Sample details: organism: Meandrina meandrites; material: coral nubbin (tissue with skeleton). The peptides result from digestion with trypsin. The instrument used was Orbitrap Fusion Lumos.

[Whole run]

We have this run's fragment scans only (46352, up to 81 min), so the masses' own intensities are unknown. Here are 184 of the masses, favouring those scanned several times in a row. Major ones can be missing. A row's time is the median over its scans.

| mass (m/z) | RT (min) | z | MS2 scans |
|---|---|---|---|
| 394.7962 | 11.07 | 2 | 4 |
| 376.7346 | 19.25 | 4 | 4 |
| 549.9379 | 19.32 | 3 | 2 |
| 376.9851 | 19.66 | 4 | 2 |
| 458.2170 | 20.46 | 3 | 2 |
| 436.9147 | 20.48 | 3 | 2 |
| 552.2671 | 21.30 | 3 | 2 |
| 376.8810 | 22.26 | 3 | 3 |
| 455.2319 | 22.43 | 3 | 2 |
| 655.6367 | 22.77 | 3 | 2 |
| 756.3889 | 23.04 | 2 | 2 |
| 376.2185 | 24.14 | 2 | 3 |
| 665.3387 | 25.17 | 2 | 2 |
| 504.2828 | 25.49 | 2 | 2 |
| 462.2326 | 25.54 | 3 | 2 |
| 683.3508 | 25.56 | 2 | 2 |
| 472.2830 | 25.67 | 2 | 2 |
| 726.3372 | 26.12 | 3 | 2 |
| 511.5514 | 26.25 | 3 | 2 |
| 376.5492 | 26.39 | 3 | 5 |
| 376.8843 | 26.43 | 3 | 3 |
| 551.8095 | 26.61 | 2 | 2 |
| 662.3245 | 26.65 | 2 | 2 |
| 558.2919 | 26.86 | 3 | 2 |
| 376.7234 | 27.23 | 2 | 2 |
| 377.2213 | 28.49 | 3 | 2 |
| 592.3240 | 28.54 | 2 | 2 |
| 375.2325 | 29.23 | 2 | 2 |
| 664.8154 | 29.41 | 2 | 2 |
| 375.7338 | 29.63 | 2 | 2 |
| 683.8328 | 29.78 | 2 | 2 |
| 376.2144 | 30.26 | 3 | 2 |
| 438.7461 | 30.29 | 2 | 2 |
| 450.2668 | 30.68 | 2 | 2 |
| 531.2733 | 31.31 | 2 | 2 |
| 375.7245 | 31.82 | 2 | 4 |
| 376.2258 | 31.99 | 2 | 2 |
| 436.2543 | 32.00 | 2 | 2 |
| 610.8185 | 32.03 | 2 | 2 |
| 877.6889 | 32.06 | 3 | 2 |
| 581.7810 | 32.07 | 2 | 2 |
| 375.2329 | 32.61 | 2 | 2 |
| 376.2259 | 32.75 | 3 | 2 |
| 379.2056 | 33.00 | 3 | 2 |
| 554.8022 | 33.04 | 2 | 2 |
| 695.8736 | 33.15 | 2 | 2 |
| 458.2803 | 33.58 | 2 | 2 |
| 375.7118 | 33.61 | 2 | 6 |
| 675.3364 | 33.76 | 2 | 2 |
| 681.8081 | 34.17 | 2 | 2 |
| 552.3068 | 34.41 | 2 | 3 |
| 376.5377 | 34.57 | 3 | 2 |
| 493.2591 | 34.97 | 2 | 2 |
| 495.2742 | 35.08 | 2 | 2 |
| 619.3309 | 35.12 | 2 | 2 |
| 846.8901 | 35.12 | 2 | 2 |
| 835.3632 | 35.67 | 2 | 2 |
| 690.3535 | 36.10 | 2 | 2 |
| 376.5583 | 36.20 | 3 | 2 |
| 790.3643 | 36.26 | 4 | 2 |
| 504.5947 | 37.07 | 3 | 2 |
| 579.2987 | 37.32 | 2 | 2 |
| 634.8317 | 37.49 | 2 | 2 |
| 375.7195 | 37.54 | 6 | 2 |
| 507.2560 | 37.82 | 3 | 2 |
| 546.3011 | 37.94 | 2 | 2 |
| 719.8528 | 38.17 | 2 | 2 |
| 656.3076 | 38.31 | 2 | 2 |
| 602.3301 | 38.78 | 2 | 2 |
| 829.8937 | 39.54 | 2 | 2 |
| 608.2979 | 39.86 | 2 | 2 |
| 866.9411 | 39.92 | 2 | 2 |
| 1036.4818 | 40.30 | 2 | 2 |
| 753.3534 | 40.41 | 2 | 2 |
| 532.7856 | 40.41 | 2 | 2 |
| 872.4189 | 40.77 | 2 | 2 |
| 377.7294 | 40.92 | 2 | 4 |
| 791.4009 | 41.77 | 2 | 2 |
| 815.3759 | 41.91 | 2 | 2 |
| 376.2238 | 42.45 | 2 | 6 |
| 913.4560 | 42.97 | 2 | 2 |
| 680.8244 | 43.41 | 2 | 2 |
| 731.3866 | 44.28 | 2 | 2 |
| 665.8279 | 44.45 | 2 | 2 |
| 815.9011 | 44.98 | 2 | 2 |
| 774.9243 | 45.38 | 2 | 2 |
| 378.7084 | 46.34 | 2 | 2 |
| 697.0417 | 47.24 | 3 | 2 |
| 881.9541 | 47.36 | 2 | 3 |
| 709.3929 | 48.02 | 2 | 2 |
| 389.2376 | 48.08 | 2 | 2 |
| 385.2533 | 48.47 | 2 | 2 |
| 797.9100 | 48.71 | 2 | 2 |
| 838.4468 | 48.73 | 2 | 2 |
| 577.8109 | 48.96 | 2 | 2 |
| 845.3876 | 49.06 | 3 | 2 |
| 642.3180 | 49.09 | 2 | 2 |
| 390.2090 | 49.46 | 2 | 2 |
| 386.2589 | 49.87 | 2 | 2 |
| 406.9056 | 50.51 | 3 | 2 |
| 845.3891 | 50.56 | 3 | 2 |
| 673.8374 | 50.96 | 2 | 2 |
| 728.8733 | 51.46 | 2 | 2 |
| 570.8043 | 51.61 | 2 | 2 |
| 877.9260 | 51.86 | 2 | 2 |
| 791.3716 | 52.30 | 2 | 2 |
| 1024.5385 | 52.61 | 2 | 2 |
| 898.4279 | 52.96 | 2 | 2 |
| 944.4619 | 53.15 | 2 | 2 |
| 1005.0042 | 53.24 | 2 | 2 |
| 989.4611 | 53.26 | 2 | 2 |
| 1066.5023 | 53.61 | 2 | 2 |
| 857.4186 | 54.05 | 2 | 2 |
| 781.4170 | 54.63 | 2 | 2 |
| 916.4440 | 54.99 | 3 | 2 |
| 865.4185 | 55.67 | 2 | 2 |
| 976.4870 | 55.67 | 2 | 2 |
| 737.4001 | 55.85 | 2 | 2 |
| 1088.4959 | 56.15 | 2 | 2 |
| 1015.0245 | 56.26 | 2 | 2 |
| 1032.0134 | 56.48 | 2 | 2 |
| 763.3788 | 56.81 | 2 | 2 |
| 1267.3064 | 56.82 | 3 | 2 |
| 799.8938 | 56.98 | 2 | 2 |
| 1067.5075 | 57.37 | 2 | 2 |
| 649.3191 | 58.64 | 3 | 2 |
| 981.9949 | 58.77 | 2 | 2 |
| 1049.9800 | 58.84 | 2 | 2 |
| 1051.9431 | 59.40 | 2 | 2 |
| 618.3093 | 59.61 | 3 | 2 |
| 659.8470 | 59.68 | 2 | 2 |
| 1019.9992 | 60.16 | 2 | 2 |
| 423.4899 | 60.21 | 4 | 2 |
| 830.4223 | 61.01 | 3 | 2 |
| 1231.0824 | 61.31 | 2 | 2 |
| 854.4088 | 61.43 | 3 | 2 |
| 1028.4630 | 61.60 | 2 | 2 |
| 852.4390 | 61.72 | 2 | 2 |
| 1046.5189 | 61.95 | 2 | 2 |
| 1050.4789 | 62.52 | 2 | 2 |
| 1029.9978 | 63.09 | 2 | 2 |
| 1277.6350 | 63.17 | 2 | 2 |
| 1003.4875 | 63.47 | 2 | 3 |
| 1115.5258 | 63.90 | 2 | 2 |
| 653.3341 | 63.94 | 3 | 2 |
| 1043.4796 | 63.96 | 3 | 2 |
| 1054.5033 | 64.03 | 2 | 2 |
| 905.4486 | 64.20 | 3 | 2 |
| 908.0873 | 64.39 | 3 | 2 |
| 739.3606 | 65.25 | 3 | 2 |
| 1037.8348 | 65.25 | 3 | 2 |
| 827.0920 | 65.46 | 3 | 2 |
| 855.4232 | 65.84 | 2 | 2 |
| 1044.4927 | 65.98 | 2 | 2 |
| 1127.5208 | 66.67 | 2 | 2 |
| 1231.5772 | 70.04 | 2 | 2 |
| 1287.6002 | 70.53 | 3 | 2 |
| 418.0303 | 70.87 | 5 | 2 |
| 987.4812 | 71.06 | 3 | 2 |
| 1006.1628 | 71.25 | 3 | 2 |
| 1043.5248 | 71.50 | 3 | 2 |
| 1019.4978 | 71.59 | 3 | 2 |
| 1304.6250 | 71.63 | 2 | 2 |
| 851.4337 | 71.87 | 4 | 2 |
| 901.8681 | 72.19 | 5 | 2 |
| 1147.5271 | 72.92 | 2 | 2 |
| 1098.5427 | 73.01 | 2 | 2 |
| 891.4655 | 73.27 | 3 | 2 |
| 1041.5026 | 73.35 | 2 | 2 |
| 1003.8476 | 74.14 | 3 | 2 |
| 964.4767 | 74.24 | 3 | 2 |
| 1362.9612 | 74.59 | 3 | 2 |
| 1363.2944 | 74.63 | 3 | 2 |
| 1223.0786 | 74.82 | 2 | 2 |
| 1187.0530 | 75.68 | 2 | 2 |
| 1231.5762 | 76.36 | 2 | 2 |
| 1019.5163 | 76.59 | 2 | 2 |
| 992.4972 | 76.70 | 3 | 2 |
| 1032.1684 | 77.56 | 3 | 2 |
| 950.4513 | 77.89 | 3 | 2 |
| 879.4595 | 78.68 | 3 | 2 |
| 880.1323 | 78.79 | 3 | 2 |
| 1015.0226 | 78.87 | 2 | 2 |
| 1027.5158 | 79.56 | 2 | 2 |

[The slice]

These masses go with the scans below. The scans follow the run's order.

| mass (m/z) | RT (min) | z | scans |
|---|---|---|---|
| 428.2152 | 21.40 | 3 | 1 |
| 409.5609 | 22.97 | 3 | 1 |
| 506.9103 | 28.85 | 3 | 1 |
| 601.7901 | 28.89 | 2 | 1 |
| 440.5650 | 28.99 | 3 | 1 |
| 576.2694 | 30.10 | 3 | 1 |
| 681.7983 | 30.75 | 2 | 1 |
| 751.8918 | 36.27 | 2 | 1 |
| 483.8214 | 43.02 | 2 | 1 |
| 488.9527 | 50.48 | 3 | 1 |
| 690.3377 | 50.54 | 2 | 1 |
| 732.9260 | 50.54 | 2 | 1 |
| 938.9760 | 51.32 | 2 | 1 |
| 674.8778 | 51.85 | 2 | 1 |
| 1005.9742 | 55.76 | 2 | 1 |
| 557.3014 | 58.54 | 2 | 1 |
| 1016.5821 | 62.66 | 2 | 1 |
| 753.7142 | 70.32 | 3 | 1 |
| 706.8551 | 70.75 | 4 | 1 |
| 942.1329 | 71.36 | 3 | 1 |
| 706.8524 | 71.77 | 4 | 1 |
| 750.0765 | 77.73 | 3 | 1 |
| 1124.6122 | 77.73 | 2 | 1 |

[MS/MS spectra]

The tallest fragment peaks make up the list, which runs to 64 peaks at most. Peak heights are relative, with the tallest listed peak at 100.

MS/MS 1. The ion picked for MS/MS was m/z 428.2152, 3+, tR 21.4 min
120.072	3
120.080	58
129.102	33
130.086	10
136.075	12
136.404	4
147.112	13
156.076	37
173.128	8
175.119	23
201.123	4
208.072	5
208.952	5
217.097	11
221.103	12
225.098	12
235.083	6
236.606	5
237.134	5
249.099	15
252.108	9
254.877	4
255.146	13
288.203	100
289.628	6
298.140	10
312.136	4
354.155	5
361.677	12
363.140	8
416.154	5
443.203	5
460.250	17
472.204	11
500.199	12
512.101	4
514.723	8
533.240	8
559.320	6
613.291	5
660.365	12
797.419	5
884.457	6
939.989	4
Top hit: FNHSHTVGDIR
Confidence in the match: 0.98
Identified fragments: 175.119 [y1], 288.203 [y2], 460.250 [y4], 559.320 [y5], 660.365 [y6], 797.419 [y7], 884.457 [y8], 312.136 [b5^2], 173.128 [internal TV-CO], 201.123 [internal TV], 225.098 [internal HS], 252.108 [internal NH], 120.080 [imm(F)]

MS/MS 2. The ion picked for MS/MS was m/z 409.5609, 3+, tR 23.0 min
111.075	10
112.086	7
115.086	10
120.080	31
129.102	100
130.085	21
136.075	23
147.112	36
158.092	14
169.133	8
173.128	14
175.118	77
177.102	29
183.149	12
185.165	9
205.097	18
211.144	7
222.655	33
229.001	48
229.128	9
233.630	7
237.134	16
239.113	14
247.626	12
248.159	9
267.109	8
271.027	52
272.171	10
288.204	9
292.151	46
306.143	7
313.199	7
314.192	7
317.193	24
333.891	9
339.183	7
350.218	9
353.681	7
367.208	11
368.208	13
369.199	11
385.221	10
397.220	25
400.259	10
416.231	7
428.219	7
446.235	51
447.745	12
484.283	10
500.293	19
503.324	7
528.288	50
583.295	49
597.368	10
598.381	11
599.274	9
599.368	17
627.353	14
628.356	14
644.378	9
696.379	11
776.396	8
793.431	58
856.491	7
Top hit: KGFTPLHEAAR
Confidence in the match: 0.99
Identified fragments: 175.118 [y1], 317.193 [y3], 446.235 [y4], 583.295 [y5], 292.151 [y5^2], 696.379 [y6], 793.431 [y7], 397.220 [y7^2], 447.745 [y8^2], 644.378 [b6], 158.092 [y1-NH3], 229.128 [y2-NH3], 416.231 [b4-H2O], 627.353 [b6-NH3], 306.143 [internal GFT], 112.086 [imm(R-NH3)], 120.080 [imm(F)]

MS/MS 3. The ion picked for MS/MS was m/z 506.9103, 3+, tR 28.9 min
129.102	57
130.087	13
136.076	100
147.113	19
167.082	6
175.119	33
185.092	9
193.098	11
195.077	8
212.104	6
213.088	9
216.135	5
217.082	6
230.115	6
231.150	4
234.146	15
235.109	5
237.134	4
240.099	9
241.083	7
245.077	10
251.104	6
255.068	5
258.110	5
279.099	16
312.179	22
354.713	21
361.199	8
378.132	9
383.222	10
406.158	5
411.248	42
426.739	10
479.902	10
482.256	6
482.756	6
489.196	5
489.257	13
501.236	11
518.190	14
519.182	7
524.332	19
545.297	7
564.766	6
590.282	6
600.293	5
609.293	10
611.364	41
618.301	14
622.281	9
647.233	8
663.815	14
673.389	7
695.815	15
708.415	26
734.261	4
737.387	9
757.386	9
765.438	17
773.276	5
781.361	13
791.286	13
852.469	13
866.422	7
Top hit: KFDDFEKDM(ox)ISK
Confidence in the match: 0.90
Identified fragments: 147.113 [y1], 234.146 [y2], 609.293 [y5], 737.387 [y6], 564.766 [y9^2], 622.281 [y10^2], 695.815 [y11^2], 129.102 [y1-H2O], 130.087 [y1-NH3], 216.135 [y2-H2O], 545.297 [y5-CH4SO], 673.389 [y6-CH4SO], 590.282 [y10-CH4SO^2], 663.815 [y11-CH4SO^2], 489.196 [b4-NH3], 501.236 [p-NH3^3]
Another precursor seems to contribute: QEYDESGPSIVHR (3+), giving 175.119 [y1], 258.110 [b2], 312.179 [y2], 411.248 [y3], 524.332 [y4], 611.364 [y5], 708.415 [y6], 765.438 [y7], 852.469 [y8]

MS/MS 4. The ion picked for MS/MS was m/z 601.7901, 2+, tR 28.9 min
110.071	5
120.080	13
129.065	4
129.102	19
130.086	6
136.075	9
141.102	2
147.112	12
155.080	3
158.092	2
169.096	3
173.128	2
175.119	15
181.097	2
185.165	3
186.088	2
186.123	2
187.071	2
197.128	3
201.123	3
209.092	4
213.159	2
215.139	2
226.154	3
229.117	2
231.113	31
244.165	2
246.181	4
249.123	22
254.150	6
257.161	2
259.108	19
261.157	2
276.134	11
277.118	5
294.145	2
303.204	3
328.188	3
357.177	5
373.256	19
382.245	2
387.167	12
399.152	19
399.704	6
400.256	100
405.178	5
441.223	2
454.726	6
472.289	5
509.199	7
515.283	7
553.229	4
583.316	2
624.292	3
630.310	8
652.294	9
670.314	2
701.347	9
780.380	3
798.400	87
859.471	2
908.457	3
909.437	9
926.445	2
Top hit: EFQPADDPGVK
Confidence in the match: 0.99
Identified fragments: 147.112 [y1], 246.181 [y2], 303.204 [y3], 400.256 [y4], 515.283 [y5], 630.310 [y6], 701.347 [y7], 798.400 [y8], 399.704 [y8^2], 277.118 [b2], 405.178 [b3], 129.102 [y1-H2O], 130.086 [y1-NH3], 382.245 [y4-H2O], 909.437 [y9-NH3], 454.726 [y9-H2O^2], 259.108 [b2-H2O], 387.167 [b3-H2O], 249.123 [a2], 141.102 [internal PA-CO], 155.080 [internal PG], 169.096 [internal PA], 187.071 [internal AD], 254.150 [internal PGV], 276.134 [internal FQ], 399.152 [internal PADD], 553.229 [internal PADDPG], 120.080 [imm(F)]

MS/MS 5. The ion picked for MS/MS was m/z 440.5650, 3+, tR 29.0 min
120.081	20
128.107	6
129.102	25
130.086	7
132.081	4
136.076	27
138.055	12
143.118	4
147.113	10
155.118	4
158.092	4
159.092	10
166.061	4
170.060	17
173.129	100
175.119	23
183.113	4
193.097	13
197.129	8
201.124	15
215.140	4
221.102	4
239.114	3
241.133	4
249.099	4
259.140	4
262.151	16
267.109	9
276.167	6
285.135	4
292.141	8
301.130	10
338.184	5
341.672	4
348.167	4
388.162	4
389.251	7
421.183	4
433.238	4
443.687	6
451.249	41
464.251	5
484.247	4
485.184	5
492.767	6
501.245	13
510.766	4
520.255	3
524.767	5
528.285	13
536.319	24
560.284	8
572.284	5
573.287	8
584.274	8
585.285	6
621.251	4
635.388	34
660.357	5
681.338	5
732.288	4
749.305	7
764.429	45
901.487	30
Top hit: TVAM(ox)HEVFLTR
Confidence in the match: 0.99
Identified fragments: 175.119 [y1], 276.167 [y2], 389.251 [y3], 536.319 [y4], 635.388 [y5], 764.429 [y6], 901.487 [y7], 451.249 [y7^2], 524.767 [y8^2], 560.284 [y9^2], 201.124 [b2], 573.287 [b10^2], 158.092 [y1-NH3], 259.140 [y2-NH3], 492.767 [y8-CH4SO^2], 528.285 [y9-CH4SO^2], 183.113 [b2-H2O], 173.129 [a2], 197.129 [internal LT-H2O], 215.140 [internal LT], 239.114 [internal HE-CO], 249.099 [internal HE-H2O], 267.109 [internal HE], 485.184 [internal AM(ox)HE], 120.081 [imm(F)]

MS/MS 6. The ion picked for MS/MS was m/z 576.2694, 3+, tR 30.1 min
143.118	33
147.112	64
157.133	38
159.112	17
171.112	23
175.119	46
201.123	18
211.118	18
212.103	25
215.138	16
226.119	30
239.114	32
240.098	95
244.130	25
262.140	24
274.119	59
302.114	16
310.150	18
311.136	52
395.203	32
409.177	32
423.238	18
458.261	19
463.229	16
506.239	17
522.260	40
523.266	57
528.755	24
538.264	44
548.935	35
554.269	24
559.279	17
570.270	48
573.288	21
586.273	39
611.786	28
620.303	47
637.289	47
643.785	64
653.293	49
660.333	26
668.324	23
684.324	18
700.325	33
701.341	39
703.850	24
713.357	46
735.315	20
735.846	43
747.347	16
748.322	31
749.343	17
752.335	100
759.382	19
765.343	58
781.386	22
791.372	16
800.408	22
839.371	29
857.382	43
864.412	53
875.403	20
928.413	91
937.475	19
Top hit: QQALDDKYQDLM(ox)DK
Confidence in the match: 0.99
Identified fragments: 147.112 [y1], 262.140 [y2], 409.177 [y3], 522.260 [y4], 637.289 [y5], 765.343 [y6], 928.413 [y7], 528.755 [y8^2], 586.273 [y9^2], 643.785 [y10^2], 700.325 [y11^2], 735.846 [y12^2], 244.130 [y2-H2O], 458.261 [y4-CH4SO], 573.288 [y5-CH4SO], 748.322 [y6-NH3], 864.412 [y7-CH4SO], 554.269 [y9-CH4SO^2], 611.786 [y10-CH4SO^2], 668.324 [y11-CH4SO^2], 703.850 [y12-CH4SO^2], 239.114 [b2-H2O], 240.098 [b2-NH3], 310.150 [b3-H2O], 311.136 [b3-NH3], 423.238 [b4-H2O], 538.264 [b5-H2O], 653.293 [b6-H2O], 781.386 [b7-H2O], 570.270 [p-H2O^3]

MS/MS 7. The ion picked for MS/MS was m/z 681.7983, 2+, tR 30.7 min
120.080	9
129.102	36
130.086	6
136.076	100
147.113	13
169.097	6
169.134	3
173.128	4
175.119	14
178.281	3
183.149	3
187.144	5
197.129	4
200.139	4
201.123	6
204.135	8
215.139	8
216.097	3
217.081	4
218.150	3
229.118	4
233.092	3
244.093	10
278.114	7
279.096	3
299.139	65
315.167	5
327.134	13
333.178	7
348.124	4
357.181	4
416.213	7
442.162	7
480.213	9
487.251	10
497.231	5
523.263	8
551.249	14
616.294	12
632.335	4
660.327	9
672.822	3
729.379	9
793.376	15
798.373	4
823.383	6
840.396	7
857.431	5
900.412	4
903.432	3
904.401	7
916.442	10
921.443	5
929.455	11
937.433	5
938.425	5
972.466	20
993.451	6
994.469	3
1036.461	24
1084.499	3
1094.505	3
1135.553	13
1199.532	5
Top hit: YYDQLEAM(ox)EGK
Confidence in the match: 0.99
Identified fragments: 147.113 [y1], 204.135 [y2], 333.178 [y3], 480.213 [y4], 551.249 [y5], 793.376 [y7], 921.443 [y8], 1036.461 [y9], 1199.532 [y10], 327.134 [b2], 442.162 [b3], 129.102 [y1-H2O], 130.086 [y1-NH3], 315.167 [y3-H2O], 416.213 [y4-CH4SO], 487.251 [y5-CH4SO], 616.294 [y6-CH4SO], 729.379 [y7-CH4SO], 903.432 [y8-H2O], 904.401 [y8-NH3], 972.466 [y9-CH4SO], 299.139 [a2], 216.097 [internal DQ-CO], 244.093 [internal DQ], 279.096 [internal YD], 348.124 [internal EAM(ox)], 136.076 [imm(Y)]

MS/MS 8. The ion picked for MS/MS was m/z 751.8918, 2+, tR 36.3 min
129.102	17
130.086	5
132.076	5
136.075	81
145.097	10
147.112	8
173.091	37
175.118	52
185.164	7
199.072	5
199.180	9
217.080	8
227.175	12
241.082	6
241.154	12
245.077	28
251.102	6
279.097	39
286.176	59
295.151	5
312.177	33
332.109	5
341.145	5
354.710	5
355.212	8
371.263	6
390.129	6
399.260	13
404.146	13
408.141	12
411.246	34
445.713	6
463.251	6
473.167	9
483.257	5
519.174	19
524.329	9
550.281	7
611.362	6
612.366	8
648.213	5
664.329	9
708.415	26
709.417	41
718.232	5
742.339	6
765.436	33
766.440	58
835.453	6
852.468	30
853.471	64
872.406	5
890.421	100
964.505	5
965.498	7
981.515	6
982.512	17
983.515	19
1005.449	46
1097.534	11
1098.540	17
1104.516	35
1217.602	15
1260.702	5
Top hit: TALLVDPENSSSAAK
Confidence in the match: 0.99
Identified fragments: 147.112 [y1], 463.251 [y5], 550.281 [y6], 664.329 [y7], 890.421 [y9], 445.713 [y9^2], 1005.449 [y10], 1104.516 [y11], 1217.602 [y12], 173.091 [b2], 286.176 [b3], 399.260 [b4], 129.102 [y1-H2O], 130.086 [y1-NH3], 872.406 [y9-H2O], 145.097 [a2], 371.263 [a4], 341.145 [internal PEN]

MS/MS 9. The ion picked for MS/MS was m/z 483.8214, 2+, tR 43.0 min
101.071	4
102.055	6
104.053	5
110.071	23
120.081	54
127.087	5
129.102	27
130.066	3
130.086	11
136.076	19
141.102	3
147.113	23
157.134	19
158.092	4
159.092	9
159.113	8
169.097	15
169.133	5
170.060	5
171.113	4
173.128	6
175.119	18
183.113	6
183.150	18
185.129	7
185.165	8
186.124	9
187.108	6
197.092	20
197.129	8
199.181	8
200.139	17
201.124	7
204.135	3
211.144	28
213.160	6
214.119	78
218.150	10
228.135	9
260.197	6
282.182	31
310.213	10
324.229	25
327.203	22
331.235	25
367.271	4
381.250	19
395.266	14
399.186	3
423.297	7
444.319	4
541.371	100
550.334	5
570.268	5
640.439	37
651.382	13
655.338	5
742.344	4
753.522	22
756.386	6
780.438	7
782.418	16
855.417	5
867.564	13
Top hit: VNIVPILAK
Confidence in the match: 0.95
Identified fragments: 147.113 [y1], 218.150 [y2], 331.235 [y3], 444.319 [y4], 541.371 [y5], 640.439 [y6], 753.522 [y7], 867.564 [y8], 214.119 [b2], 327.203 [b3], 129.102 [y1-H2O], 130.086 [y1-NH3], 200.139 [y2-H2O], 201.124 [y2-NH3], 197.092 [b2-NH3], 186.124 [a2], 157.134 [internal LA-CO], 169.133 [internal VP-CO], 183.150 [internal PI-CO], 185.129 [internal LA], 185.165 [internal IV-CO], 197.129 [internal VP], 211.144 [internal PI], 213.160 [internal IV], 228.135 [internal NI], 310.213 [internal IVP], 324.229 [internal PIL], 395.266 [internal PILA], 423.297 [internal IVPI]

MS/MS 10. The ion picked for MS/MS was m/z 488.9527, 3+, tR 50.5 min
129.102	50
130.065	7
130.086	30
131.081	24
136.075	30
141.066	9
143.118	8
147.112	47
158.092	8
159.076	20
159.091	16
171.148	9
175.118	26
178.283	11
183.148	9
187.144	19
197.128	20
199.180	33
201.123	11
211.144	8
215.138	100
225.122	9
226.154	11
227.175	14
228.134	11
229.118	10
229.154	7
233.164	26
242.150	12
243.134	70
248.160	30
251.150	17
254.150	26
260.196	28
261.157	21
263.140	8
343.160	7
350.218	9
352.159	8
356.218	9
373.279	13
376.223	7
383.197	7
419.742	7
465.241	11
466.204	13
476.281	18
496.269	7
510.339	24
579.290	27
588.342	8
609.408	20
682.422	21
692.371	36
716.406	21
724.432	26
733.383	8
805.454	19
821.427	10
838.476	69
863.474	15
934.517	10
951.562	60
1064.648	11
Top hit: GTIEILNDVHLIK
Confidence in the match: 0.99
Identified fragments: 147.112 [y1], 260.196 [y2], 373.279 [y3], 187.144 [y3^2], 510.339 [y4], 609.408 [y5], 724.432 [y6], 838.476 [y7], 419.742 [y7^2], 951.562 [y8], 476.281 [y8^2], 1064.648 [y9], 159.076 [b2], 129.102 [y1-H2O], 130.086 [y1-NH3], 588.342 [y10-H2O^2], 141.066 [b2-H2O], 254.150 [b3-H2O], 383.197 [b4-H2O], 496.269 [b5-H2O], 131.081 [a2], 343.160 [internal LND], 350.218 [internal VHL], 352.159 [internal DVH], 356.218 [internal IEI], 465.241 [internal DVHL], 466.204 [internal NDVH]

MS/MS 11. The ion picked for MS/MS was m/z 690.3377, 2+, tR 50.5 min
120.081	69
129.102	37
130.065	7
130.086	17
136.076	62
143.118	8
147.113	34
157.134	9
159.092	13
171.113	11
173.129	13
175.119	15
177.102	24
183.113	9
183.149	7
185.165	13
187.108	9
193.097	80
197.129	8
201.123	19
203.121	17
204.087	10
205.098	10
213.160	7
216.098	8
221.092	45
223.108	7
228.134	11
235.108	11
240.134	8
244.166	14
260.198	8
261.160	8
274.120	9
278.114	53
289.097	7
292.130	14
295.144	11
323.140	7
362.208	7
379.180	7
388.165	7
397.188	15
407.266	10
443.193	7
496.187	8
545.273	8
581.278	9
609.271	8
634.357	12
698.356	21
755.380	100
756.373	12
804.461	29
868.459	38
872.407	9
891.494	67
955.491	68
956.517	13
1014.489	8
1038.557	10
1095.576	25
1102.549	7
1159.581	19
Top hit: GYGFSLGGSM(ox)FIK
Confidence in the match: 0.99
Identified fragments: 147.113 [y1], 260.198 [y2], 407.266 [y3], 698.356 [y6], 755.380 [y7], 868.459 [y8], 955.491 [y9], 1102.549 [y10], 1159.581 [y11], 221.092 [b2], 278.114 [b3], 129.102 [y1-H2O], 130.086 [y1-NH3], 634.357 [y6-CH4SO], 804.461 [y8-CH4SO], 891.494 [y9-CH4SO], 1038.557 [y10-CH4SO], 193.097 [a2], 143.118 [internal LG-CO], 171.113 [internal LG], 173.129 [internal SL-CO], 177.102 [internal GF-CO], 183.113 [internal SL-H2O], 201.123 [internal SL], 205.098 [internal GF], 228.134 [internal LGG], 235.108 [internal FS], 261.160 [internal FI], 274.120 [internal GFS-H2O], 292.130 [internal GFS], 120.081 [imm(F)], 136.076 [imm(Y)]

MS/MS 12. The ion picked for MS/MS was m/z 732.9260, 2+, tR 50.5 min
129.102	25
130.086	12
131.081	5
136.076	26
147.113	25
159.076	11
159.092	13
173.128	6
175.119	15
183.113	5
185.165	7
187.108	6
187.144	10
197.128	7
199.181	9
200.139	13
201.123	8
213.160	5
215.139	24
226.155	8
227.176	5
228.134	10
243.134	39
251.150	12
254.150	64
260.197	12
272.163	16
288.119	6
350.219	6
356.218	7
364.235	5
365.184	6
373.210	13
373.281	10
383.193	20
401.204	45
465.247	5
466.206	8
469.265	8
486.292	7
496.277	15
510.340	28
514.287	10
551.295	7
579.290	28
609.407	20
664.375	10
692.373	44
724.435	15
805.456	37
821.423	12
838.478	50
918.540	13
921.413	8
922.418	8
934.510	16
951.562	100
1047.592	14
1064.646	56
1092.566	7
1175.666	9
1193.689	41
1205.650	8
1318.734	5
The same neutral mass as scan 10, at another charge and at about the same time. Recurring here: scan 10's y2, y3, y4, y5, y6, y7, y8 and y9.
Top hit: GTIEILNDVHLIK
Confidence in the match: 0.99
Identified fragments: 147.113 [y1], 260.197 [y2], 373.281 [y3], 510.340 [y4], 609.407 [y5], 724.435 [y6], 838.478 [y7], 951.562 [y8], 1064.646 [y9], 1193.689 [y10], 159.076 [b2], 272.163 [b3], 401.204 [b4], 514.287 [b5], 1092.566 [b10], 1205.650 [b11], 1318.734 [b12], 129.102 [y1-H2O], 130.086 [y1-NH3], 254.150 [b3-H2O], 383.193 [b4-H2O], 496.277 [b5-H2O], 131.081 [a2], 373.210 [a4], 486.292 [a5], 187.144 [internal TI-CO], 197.128 [internal TI-H2O], 199.181 [internal IL-CO], 200.139 [internal LN-CO], 215.139 [internal TI], 227.176 [internal IL], 228.134 [internal LN], 243.134 [internal IE], 251.150 [internal HL], 350.219 [internal VHL], 356.218 [internal IEI], 364.235 [internal HLI], 465.247 [internal DVHL], 466.206 [internal NDVH]

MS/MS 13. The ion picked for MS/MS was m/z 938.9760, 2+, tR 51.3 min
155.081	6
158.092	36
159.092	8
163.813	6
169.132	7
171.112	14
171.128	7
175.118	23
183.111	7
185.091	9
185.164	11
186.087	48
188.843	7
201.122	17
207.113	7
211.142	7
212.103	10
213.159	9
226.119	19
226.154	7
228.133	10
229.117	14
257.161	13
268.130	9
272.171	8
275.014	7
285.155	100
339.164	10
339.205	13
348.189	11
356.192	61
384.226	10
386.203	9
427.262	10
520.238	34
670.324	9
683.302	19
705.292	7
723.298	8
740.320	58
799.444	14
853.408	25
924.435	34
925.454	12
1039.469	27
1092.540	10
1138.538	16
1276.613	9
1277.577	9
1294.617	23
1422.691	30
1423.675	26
Top hit: NAVAVGAGVVDALGYGDNSK
Confidence in the match: 0.99
Identified fragments: 348.189 [y3], 520.238 [y5], 683.302 [y6], 740.320 [y7], 853.408 [y8], 924.435 [y9], 1039.469 [y10], 1138.538 [y11], 1294.617 [y13], 1422.691 [y15], 186.087 [b2], 285.155 [b3], 356.192 [b4], 723.298 [y7-NH3], 1276.613 [y13-H2O], 1277.577 [y13-NH3], 268.130 [b3-NH3], 339.164 [b4-NH3], 158.092 [a2], 257.161 [a3], 171.112 [internal AV], 228.133 [internal AVG]

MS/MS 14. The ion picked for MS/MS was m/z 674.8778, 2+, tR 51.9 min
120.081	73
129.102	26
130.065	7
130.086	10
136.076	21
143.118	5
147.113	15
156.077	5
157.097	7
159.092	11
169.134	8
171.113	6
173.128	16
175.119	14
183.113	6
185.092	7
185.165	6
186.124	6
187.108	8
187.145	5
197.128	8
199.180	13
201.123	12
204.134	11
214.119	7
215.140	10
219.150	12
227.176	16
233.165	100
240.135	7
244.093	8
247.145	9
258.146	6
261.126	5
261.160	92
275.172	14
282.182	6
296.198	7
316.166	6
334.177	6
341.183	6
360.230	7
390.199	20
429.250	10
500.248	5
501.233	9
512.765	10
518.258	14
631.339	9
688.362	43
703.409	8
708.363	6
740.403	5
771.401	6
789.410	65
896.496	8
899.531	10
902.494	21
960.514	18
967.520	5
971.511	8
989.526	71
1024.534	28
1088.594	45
Top hit: LFVSLTGLQDAGK
Confidence in the match: 0.99
Identified fragments: 147.113 [y1], 204.134 [y2], 275.172 [y3], 390.199 [y4], 518.258 [y5], 631.339 [y6], 688.362 [y7], 789.410 [y8], 902.494 [y9], 989.526 [y10], 1088.594 [y11], 261.160 [b2], 360.230 [b3], 129.102 [y1-H2O], 130.086 [y1-NH3], 186.124 [y2-H2O], 187.108 [y2-NH3], 258.146 [y3-NH3], 500.248 [y5-H2O], 501.233 [y5-NH3], 771.401 [y8-H2O], 971.511 [y10-H2O], 429.250 [b4-H2O], 233.165 [a2], 143.118 [internal GL-CO], 171.113 [internal GL], 173.128 [internal SL-CO], 183.113 [internal SL-H2O], 187.145 [internal LT-CO], 197.128 [internal LT-H2O], 201.123 [internal SL], 215.140 [internal LT], 219.150 [internal FV-CO], 244.093 [internal QD], 247.145 [internal FV], 316.166 [internal FVS-H2O], 334.177 [internal FVS], 120.081 [imm(F)]

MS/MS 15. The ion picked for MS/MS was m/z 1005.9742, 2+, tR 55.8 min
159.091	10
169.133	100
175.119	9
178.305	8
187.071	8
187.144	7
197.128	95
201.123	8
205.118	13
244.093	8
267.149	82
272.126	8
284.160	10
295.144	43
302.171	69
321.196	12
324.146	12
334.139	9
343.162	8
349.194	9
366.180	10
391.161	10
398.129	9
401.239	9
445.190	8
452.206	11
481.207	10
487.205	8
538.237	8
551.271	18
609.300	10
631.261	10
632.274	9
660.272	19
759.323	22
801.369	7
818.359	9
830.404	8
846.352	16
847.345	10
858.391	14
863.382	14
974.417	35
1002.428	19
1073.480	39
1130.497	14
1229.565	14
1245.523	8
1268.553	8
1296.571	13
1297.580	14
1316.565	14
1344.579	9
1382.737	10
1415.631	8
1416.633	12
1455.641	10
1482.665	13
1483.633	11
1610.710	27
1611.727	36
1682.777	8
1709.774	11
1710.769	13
Top hit: FFADGVSQGSYHWQVPVS
Confidence in the match: 0.99
Identified fragments: 205.118 [y2], 302.171 [y3], 401.239 [y4], 295.144 [b2], 366.180 [b3], 481.207 [b4], 538.237 [b5], 1296.571 [b12], 1482.665 [b13], 1610.710 [b14], 1709.774 [b15], 284.160 [y3-H2O], 267.149 [a2], 244.093 [internal ADG], 272.126 [internal DGV], 334.139 [internal FAD], 343.162 [internal ADGV], 391.161 [internal FADG], 452.206 [internal HWQ], 551.271 [internal HWQV], 159.091 [imm(W)], 1297.580 [b12 13C], 1611.727 [b14 13C], 1710.769 [b15 13C]

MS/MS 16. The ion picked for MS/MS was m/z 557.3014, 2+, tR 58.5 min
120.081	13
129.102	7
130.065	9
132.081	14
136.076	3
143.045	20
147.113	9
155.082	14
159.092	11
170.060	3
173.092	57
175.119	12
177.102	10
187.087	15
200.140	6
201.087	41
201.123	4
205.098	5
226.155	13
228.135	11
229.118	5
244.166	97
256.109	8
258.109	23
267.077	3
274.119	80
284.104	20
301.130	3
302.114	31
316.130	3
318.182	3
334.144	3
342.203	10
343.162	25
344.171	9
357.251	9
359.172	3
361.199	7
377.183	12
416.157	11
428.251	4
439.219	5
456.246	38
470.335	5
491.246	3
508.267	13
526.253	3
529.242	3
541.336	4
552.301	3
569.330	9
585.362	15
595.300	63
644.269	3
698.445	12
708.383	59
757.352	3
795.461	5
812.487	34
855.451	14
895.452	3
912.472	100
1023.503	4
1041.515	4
Top hit: DWNIDLIPK
Confidence in the match: 0.99
Identified fragments: 147.113 [y1], 244.166 [y2], 357.251 [y3], 470.335 [y4], 585.362 [y5], 698.445 [y6], 812.487 [y7], 302.114 [b2], 416.157 [b3], 529.242 [b4], 644.269 [b5], 757.352 [b6], 129.102 [y1-H2O], 226.155 [y2-H2O], 795.461 [y7-NH3], 284.104 [b2-H2O], 274.119 [a2], 342.203 [internal IDL], 343.162 [internal NID], 456.246 [internal NIDL], 159.092 [imm(W)]
Another precursor seems to contribute: AEGFLSFWR (2+), giving 175.119 [y1], 201.087 [b2], 258.109 [b3], 361.199 [y2], 508.267 [y3], 595.300 [y4], 708.383 [y5], 855.451 [y6], 912.472 [y7], 1041.515 [y8]

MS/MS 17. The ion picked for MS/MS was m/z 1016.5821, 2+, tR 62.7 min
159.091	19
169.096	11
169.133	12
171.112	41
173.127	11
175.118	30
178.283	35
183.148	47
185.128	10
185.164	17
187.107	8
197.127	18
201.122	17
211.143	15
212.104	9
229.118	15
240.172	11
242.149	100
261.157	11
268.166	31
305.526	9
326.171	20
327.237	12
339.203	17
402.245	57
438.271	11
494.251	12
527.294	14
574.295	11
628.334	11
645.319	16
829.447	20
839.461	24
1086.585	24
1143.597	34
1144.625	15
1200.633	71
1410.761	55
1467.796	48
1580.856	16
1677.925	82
Top hit: AVALPLGPIGGGSIALAGDGGLR
Confidence in the match: 0.99
Identified fragments: 175.118 [y1], 402.245 [y4], 574.295 [y6], 645.319 [y7], 829.447 [y9], 1086.585 [y12], 1143.597 [y13], 1200.633 [y14], 1410.761 [y16], 1467.796 [y17], 1580.856 [y18], 1677.925 [y19], 839.461 [y19^2], 171.112 [b2], 242.149 [b3], 173.127 [internal SI-CO], 183.148 [internal LP-CO], 185.128 [internal AL], 201.122 [internal SI], 211.143 [internal LP], 268.166 [internal PLG]

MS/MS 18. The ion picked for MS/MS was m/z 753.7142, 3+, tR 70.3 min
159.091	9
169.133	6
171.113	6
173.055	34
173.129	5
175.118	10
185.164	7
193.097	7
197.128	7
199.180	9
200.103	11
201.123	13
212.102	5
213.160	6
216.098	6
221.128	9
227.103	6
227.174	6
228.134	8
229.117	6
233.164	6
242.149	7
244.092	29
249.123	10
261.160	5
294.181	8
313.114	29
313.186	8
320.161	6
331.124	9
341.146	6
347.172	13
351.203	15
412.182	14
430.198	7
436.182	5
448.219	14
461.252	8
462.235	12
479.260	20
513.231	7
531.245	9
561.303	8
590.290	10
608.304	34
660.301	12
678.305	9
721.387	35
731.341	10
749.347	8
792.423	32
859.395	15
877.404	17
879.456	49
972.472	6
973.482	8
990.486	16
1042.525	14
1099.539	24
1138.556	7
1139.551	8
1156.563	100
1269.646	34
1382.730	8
Top hit: not identified

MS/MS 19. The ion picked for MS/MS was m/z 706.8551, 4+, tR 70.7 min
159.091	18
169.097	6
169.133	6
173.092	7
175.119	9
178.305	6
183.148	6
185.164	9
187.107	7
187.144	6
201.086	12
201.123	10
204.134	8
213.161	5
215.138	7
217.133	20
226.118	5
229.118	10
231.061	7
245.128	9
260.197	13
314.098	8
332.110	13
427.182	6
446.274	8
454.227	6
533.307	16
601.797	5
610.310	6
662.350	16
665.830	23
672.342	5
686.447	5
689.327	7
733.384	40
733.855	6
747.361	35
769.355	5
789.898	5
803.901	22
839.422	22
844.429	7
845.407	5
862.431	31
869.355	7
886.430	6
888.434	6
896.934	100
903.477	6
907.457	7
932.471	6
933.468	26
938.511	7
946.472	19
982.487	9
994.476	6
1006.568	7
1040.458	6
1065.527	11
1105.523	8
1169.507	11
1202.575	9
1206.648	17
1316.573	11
Top hit: KGHLDDSLQAHQYLADVAEAESWLK
Confidence in the match: 0.99
Identified fragments: 260.197 [y2], 446.274 [y3], 533.307 [y4], 662.350 [y5], 733.384 [y6], 862.431 [y7], 933.468 [y8], 1065.527 [b10], 1202.575 [b11], 601.797 [b11^2], 665.830 [b12^2], 747.361 [b13^2], 803.901 [b14^2], 839.422 [b15^2], 896.934 [b16^2], 946.472 [b17^2], 844.429 [y7-H2O], 845.407 [y7-NH3], 169.097 [b2-NH3], 888.434 [b16-NH3^2], 173.092 [internal AE-CO], 201.086 [internal AE], 201.123 [internal SL], 229.118 [internal LD], 231.061 [internal DD], 159.091 [imm(W)]

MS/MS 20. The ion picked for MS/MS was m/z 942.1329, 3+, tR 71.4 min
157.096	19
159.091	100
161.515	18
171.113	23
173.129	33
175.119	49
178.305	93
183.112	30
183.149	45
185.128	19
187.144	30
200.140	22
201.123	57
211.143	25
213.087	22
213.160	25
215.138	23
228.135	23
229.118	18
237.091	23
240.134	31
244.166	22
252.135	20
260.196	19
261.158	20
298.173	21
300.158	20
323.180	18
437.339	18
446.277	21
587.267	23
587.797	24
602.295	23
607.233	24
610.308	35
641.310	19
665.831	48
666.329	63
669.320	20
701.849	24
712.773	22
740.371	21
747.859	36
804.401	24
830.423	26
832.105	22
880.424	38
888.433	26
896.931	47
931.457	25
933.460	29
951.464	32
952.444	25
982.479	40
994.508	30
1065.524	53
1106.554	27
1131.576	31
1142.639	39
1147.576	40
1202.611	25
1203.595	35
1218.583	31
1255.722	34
Same neutral mass as scan 19, at another charge. Recurring here: that scan's b10, b12^2, b16^2, y2, y3 and y8.
Top hit: KGHLDDSLQAHQYLADVAEAESWLK
Confidence in the match: 0.98
Identified fragments: 260.196 [y2], 446.277 [y3], 933.460 [y8], 1147.576 [y10], 1218.583 [y11], 880.424 [y15^2], 323.180 [b3], 666.329 [b6], 994.508 [b9], 1065.524 [b10], 1202.611 [b11], 665.831 [b12^2], 896.931 [b16^2], 830.423 [b15-H2O^2], 888.433 [b16-NH3^2], 159.091 [imm(W)]

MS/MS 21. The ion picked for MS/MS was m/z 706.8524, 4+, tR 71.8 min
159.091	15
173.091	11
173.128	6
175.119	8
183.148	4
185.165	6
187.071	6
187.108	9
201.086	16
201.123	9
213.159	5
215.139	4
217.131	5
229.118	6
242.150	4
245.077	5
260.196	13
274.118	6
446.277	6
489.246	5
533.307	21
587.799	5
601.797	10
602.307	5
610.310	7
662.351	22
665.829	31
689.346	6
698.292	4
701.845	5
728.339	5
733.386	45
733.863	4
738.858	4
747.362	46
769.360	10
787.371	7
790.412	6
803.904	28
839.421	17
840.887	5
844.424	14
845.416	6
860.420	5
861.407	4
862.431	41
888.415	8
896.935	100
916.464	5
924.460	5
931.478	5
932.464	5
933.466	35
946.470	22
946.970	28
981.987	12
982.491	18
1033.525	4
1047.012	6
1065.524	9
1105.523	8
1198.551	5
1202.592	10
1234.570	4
The same neutral mass as scan 20, in a different charge state and at about the same time. The peaks in common include that scan's b10, b11, b12^2, b16^2, y2, y3 and y8.
Top hit: KGHLDDSLQAHQYLADVAEAESWLK
Confidence in the match: 0.99
Identified fragments: 260.196 [y2], 446.277 [y3], 533.307 [y4], 662.351 [y5], 733.386 [y6], 862.431 [y7], 933.466 [y8], 1065.524 [b10], 1202.592 [b11], 601.797 [b11^2], 665.829 [b12^2], 747.362 [b13^2], 803.904 [b14^2], 839.421 [b15^2], 896.935 [b16^2], 946.470 [b17^2], 981.987 [b18^2], 844.424 [y7-H2O], 888.415 [b16-NH3^2], 173.091 [internal AE-CO], 173.128 [internal SL-CO], 187.071 [internal AD], 201.086 [internal AE], 201.123 [internal SL], 229.118 [internal LD], 242.150 [internal LQ], 274.118 [internal SW], 159.091 [imm(W)], 946.970 [b17^2 13C], 982.491 [b18^2 13C]

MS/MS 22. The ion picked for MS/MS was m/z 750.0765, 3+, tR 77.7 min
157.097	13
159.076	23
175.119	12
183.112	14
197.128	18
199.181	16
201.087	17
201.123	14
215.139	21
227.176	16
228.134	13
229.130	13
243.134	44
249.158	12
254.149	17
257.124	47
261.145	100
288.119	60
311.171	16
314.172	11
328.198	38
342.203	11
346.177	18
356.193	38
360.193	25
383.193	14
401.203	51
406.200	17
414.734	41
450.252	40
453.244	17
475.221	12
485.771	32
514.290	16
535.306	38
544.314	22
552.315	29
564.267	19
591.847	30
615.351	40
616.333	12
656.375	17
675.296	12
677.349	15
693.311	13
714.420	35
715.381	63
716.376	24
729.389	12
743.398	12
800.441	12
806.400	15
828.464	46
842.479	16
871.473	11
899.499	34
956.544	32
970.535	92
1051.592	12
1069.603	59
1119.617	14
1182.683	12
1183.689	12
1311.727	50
Top hit: VGAGAPVYLAAVLEYLSAEILE
Confidence in the match: 0.99
Identified fragments: 261.145 [y2], 157.097 [b2], 228.134 [b3], 356.193 [b5], 453.244 [b6], 552.315 [b7], 715.381 [b8], 828.464 [b9], 899.499 [b10], 970.535 [b11], 1069.603 [b12], 1182.683 [b13], 1311.727 [b14], 243.134 [y2-H2O], 1051.592 [b12-H2O], 328.198 [a5], 257.124 [internal GAGA], 288.119 [internal SAE], 314.172 [internal AEI], 342.203 [internal VLE], 360.193 [internal PVY], 401.203 [internal LSAE], 406.200 [internal LEY], 544.314 [internal PVYLA], 615.351 [internal PVYLAA], 1183.689 [b13 13C]

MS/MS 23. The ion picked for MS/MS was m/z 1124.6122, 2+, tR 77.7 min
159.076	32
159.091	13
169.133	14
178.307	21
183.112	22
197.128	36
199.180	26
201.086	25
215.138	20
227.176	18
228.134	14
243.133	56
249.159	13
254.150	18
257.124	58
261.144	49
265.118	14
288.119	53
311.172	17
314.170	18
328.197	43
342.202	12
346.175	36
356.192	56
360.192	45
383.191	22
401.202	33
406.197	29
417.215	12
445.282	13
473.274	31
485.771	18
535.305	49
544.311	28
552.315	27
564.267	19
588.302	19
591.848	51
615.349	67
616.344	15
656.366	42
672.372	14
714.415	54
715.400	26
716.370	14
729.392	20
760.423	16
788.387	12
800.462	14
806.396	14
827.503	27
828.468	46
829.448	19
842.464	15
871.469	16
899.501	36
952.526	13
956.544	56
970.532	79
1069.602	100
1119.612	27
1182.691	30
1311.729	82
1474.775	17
The same neutral mass as scan 22, at another charge and at about the same time. The peaks in common include scan 22's b7, b9, b10, b11, b12, b13, b14 and y2.
Top hit: VGAGAPVYLAAVLEYLSAEILE
Confidence in the match: 0.99
Identified fragments: 261.144 [y2], 228.134 [b3], 356.192 [b5], 552.315 [b7], 828.468 [b9], 899.501 [b10], 970.532 [b11], 1069.602 [b12], 1182.691 [b13], 1311.729 [b14], 1474.775 [b15], 243.133 [y2-H2O], 952.526 [b11-H2O], 328.197 [a5], 800.462 [a9], 257.124 [internal GAGA], 288.119 [internal SAE], 314.170 [internal AEI], 342.202 [internal VLE], 360.192 [internal PVY], 401.202 [internal LSAE], 406.197 [internal LEY], 473.274 [internal PVYL], 544.311 [internal PVYLA], 615.349 [internal PVYLAA]

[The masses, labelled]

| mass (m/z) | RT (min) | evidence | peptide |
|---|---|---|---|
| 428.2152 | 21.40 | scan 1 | FNHSHTVGDIR |
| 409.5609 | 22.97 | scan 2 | KGFTPLHEAAR |
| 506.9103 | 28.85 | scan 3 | KFDDFEKDM(ox)ISK |
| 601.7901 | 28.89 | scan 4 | EFQPADDPGVK |
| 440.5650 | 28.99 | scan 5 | TVAM(ox)HEVFLTR |
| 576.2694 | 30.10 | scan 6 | QQALDDKYQDLM(ox)DK |
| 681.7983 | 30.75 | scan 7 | YYDQLEAM(ox)EGK |
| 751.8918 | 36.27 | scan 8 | TALLVDPENSSSAAK |
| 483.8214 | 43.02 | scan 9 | VNIVPILAK |
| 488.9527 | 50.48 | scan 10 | GTIEILNDVHLIK |
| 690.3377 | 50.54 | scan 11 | GYGFSLGGSM(ox)FIK |
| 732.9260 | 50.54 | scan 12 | GTIEILNDVHLIK |
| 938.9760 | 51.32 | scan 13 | NAVAVGAGVVDALGYGDNSK |
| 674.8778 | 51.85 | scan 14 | LFVSLTGLQDAGK |
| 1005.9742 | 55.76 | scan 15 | FFADGVSQGSYHWQVPVS |
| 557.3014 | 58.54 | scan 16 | DWNIDLIPK |
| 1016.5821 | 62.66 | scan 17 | AVALPLGPIGGGSIALAGDGGLR |
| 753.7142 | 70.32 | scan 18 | no label |
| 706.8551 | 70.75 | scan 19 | KGHLDDSLQAHQYLADVAEAESWLK |
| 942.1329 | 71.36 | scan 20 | KGHLDDSLQAHQYLADVAEAESWLK |
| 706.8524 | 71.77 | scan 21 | KGHLDDSLQAHQYLADVAEAESWLK |
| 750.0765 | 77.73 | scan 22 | VGAGAPVYLAAVLEYLSAEILE |
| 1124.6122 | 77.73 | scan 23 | VGAGAPVYLAAVLEYLSAEILE |